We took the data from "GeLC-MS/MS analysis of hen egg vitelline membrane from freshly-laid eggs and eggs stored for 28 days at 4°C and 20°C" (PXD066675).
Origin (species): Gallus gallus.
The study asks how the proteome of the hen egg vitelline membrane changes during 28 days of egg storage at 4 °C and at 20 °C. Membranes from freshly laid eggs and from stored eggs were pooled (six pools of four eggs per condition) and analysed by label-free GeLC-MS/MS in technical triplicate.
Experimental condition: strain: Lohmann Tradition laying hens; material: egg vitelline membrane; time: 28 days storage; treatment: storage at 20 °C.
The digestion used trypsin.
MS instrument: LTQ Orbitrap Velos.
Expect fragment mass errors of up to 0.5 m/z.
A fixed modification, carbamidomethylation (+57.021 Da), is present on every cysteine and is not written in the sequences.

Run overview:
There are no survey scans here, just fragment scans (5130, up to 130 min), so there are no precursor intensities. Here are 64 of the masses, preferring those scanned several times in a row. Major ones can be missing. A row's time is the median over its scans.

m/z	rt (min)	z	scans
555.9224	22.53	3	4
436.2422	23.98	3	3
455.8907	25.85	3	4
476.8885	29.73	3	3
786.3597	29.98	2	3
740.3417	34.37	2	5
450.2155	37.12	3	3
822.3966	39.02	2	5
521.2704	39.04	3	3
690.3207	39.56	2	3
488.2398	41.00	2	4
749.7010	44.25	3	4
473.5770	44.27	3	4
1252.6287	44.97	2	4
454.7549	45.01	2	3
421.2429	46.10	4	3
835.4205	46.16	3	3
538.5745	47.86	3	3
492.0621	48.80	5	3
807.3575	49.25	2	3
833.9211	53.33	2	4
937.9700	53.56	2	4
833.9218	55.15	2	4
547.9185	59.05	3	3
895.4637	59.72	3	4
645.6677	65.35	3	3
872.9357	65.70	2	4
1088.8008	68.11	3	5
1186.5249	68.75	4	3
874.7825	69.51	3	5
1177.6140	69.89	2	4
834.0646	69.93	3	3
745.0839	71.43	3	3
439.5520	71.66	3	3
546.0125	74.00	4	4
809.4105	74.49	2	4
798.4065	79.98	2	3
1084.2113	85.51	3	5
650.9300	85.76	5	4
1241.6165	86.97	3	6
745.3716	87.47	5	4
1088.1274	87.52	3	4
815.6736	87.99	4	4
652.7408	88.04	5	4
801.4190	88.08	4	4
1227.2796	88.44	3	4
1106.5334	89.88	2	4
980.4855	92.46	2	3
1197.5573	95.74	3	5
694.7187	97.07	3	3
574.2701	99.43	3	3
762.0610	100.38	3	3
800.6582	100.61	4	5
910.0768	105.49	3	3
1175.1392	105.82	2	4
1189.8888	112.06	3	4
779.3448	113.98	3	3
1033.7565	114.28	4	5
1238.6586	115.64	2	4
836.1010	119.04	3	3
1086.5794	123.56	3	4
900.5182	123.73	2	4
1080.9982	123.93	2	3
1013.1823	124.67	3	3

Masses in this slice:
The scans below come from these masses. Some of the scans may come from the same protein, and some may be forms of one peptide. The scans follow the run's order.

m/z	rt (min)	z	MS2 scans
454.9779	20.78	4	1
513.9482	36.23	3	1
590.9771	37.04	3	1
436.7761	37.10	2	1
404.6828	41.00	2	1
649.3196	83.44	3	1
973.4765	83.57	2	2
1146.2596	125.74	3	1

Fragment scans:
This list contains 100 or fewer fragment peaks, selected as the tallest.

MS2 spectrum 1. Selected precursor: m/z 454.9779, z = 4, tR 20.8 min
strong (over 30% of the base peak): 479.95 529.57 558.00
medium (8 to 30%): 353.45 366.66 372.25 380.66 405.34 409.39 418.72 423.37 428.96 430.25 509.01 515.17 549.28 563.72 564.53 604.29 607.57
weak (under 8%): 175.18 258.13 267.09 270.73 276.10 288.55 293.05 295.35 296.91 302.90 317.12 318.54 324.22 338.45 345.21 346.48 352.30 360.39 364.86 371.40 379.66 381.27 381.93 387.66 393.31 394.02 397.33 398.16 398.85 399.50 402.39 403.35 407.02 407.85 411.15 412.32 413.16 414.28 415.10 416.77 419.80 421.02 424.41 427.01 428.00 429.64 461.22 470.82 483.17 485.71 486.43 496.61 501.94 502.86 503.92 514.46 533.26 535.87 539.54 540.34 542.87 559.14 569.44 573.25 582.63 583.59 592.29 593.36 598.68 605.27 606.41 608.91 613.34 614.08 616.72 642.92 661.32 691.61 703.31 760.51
Peptide call: AGM[+15.9949]CPAVGSSPTRPTRR, very high, 99%
Protein: WAP four-disulfide core domain 2 (WFDC2, A0A8V0YTD7)
Labelled peaks:
mz,ion
175.18,y1
353.45,y9+++
380.66,b8++
405.34,y11+++
428.96,y12+++
515.17,b5-H2O
529.57,y9++
533.26,b5
558.00,y10++
563.72,y15+++
604.29,b6
607.57,y11++
703.31,b7

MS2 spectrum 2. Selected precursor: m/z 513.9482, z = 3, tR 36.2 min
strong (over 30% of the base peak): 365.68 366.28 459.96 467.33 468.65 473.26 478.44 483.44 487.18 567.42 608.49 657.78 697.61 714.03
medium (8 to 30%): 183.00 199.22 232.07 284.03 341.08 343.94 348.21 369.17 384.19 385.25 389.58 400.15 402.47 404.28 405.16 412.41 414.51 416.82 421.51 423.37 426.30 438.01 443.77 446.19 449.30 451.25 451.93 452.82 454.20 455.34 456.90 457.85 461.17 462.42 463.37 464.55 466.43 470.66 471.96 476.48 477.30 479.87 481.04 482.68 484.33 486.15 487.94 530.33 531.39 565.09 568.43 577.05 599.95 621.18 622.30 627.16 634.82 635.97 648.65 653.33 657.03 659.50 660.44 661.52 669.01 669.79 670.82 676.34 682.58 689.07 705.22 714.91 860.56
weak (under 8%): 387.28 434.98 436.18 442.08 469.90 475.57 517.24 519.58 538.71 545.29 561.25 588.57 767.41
Peptide call: ILDRCDSILIHGK, very high, 99%
Protein: Sodium/potassium-transporting ATPase subunit alpha (ATP1A1, A0A8V1A740)
Labelled peaks:
mz,ion
199.22,a2
341.08,y3 or y6++
384.19,y7++
387.28,b6++
442.08,y8++
454.20,y4
478.44,b8-H2O++
487.18,b8++
567.42,y5
568.43,y5 isotope
599.95,y10++
657.78,y11++
669.01,b11++
697.61,b12++
714.03,y12++
767.41,y7

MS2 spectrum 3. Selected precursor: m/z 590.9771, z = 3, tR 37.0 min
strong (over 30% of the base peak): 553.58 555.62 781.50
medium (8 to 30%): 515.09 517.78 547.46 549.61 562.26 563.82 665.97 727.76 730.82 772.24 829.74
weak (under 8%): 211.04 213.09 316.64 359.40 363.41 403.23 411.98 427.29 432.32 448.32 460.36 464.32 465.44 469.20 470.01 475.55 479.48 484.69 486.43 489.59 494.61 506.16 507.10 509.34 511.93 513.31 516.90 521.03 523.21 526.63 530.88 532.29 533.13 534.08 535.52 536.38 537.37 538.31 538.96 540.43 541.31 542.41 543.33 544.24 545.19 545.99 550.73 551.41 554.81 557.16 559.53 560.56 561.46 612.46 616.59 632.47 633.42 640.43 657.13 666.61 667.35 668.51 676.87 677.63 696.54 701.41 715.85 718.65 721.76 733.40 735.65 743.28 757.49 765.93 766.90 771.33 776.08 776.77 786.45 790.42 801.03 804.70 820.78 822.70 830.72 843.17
Peptide call: LPTEVRP[+15.9949]GLCPATSTR, very low, 35%
Protein: WAP four-disulfide core domain 2 (WFDC2, A0A8V0YTD7), if the peptide is right
Labelled peaks:
mz,ion
464.32,y4
465.44,y4 isotope
515.09,y14-H2O+++
547.46,y15-H2O+++
553.58,y15+++
632.47,y6
633.42,y6 isotope
665.97,y12++
730.82,y13++
772.24,y14-H2O++ or y14-NH3++
829.74,y15++

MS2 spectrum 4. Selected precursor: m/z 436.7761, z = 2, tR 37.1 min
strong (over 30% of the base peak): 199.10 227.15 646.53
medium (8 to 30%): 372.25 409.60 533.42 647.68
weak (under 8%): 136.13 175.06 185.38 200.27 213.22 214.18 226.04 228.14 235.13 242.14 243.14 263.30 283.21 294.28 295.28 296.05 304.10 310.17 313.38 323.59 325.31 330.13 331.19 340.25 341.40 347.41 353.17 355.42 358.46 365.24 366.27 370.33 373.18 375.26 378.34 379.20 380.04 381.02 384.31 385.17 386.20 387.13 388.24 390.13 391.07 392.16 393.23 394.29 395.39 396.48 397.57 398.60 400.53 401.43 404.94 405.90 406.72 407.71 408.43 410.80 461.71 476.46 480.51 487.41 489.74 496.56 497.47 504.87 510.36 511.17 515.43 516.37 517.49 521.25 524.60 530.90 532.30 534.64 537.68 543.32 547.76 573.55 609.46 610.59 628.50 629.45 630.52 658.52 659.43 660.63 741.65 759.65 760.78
Peptide call: LLLTTPSK, very low, 30%
Labelled peaks:
mz,ion
199.10,a2
227.15,b2
515.43,y5-H2O
533.42,y5
628.50,y6-H2O
646.53,y6
647.68,y6 isotope
759.65,y7
760.78,y7 isotope

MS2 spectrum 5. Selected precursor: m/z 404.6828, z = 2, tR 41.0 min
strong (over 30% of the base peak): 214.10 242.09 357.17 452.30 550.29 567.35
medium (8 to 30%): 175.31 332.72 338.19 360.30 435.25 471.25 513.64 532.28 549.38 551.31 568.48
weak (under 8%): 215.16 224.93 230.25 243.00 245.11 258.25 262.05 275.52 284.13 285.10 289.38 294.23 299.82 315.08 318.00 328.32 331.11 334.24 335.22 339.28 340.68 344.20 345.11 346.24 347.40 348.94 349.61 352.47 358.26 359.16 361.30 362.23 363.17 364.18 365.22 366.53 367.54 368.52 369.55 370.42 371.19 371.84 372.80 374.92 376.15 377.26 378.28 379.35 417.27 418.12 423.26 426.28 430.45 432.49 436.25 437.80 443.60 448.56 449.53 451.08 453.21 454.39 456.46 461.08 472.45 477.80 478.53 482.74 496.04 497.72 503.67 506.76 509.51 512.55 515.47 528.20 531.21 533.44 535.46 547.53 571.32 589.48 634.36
Peptide call: unknown

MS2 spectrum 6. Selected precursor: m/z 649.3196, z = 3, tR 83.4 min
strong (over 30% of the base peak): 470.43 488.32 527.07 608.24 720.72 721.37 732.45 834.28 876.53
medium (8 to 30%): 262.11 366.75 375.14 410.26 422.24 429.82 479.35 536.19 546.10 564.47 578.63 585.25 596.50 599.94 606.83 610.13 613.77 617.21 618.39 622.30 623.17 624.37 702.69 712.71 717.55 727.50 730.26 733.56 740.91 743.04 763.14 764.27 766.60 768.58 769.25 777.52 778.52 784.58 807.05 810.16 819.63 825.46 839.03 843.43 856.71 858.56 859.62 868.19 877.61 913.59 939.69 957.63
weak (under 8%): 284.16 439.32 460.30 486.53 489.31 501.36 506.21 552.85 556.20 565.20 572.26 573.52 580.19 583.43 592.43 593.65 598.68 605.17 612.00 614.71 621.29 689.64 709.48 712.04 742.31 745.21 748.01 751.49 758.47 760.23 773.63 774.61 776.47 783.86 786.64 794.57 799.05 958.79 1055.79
Peptide call: TCLLPAAETLGSPGGVSCR, very high, 99%
Protein: WAP four-disulfide core domain 2 (WFDC2, A0A8V0YTD7)
Labelled peaks:
mz,ion
262.11,b2
366.75,y7++
410.26,y8++
422.24,y3
460.30,a4
470.43,b9-H2O++
479.35,b9++
488.32,b4
489.31,b4 isotope
527.07,b10-H2O++
546.10,y11++
564.47,b11++
608.24,b12++
709.48,b7-H2O
727.50,b7
730.26,y15++
732.45,y7
733.56,y7 isotope
763.14,b16++
786.64,y16++
876.53,y9
877.61,y9 isotope
957.63,b9
958.79,b9 isotope

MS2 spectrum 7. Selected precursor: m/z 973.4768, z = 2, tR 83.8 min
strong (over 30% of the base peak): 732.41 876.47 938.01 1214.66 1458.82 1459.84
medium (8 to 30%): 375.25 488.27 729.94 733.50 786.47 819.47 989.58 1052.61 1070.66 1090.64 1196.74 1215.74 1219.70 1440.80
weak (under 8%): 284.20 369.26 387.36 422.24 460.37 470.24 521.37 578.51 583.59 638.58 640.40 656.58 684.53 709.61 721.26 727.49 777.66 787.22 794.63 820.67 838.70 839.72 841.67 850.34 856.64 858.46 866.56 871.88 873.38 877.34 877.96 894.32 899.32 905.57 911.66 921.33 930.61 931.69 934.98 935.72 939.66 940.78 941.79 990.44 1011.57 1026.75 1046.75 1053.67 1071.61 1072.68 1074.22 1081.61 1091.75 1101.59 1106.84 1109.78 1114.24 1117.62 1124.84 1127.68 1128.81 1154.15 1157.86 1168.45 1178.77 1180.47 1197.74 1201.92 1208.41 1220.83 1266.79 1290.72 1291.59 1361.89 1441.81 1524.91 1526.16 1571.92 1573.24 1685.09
Same neutral mass as scan 6, at another charge and at about the same time. Shared peaks include that scan's b4, b7, y3, y7, y9, y15++ and y16++.
Peptide call: TCLLPAAETLGSPGGVSCR, very high, 99%
Protein: WAP four-disulfide core domain 2 (WFDC2, A0A8V0YTD7)
Labelled peaks:
mz,ion
375.25,b3
422.24,y3
460.37,a4
470.24,b4-H2O
488.27,b4
521.37,y4
656.58,b6
727.49,b7
729.94,y15++
732.41,y7
733.50,y7 isotope
786.47,y16++
819.47,y8
820.67,y8 isotope
856.64,b8
858.46,y9-H2O
876.47,y9
877.34,y9 isotope
989.58,y10
990.44,y10 isotope
1052.61,b10-H2O
1053.67,b10-H2O isotope
1070.66,b10
1071.61,b10 isotope
1090.64,y11
1091.75,y11 isotope
1127.68,b11
1128.81,b11 isotope
1196.74,b12-H2O
1197.74,b12-H2O isotope
1214.66,b12
1215.74,b12 isotope
1219.70,y12
1220.83,y12 isotope
1290.72,y13
1291.59,y13 isotope
1440.80,y15-H2O
1458.82,y15
1459.84,y15 isotope
1524.91,b16
1571.92,y16
1685.09,y17

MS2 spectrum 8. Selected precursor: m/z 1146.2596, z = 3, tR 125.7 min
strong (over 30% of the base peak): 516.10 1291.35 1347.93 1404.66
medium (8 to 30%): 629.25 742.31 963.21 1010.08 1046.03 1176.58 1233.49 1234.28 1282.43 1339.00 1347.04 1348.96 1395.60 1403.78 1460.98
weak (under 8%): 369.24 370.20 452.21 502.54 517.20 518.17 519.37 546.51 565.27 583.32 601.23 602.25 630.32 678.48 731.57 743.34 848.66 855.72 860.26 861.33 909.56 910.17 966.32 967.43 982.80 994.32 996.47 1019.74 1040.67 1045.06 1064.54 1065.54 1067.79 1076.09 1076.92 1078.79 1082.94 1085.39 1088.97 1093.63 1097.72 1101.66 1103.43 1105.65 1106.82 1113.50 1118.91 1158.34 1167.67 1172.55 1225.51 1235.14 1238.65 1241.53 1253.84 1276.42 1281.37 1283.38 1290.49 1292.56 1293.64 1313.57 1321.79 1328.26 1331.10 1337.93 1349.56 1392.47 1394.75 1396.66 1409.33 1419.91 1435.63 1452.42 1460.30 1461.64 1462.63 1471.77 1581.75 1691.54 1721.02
Peptide call: QAADMILLDDN[+0.9840]FASIVTGVEEGRLIFDNLKK, high, 90%
Protein: Sodium/potassium-transporting ATPase subunit alpha (ATP1A1, A0A8V1A740) (or a close relative)
Labelled peaks:
mz,ion
369.24,b4-NH3
731.57,y12++
909.56,y16++
966.32,y17++
1118.91,y20++
1176.58,y21++
1233.49,y22++
1282.43,y23-H2O++
1291.35,y23++
1339.00,y24-H2O++ or y24-NH3++
1347.93,y24++
1395.60,y25-H2O++ or y25-NH3++
1404.66,y25++
1460.98,y26++
1581.75,b29++

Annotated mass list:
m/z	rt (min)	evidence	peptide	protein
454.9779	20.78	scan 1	AGM[+15.9949]CPAVGSSPTRPTRR	WFDC2
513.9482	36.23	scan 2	ILDRCDSILIHGK	ATP1A1
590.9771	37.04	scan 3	LPTEVRP[+15.9949]GLCPATSTR (only a guess)	WFDC2, if the peptide is right
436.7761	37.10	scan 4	LLLTTPSK (only a guess)	-
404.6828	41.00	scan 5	not assigned	-
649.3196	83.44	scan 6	TCLLPAAETLGSPGGVSCR	WFDC2
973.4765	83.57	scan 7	TCLLPAAETLGSPGGVSCR	WFDC2
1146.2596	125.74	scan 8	QAADMILLDDN[+0.9840]FASIVTGVEEGRLIFDNLKK	ATP1A1 (or a close relative)

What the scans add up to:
- Scans 1, 6 and 7: 2 peptides of WAP four-disulfide core domain 2 (WFDC2, A0A8V0YTD7). These scans cover residues 59-75 and 97-115 of its 282 residues. Scan 3 may belong here too.
- Scans 2 and 8: 2 peptides of Sodium/potassium-transporting ATPase subunit alpha (ATP1A1, A0A8V1A740). These scans cover residues 553-565 and 783-813 of its 1062 residues. 1 of the peptides could also come from a close relative.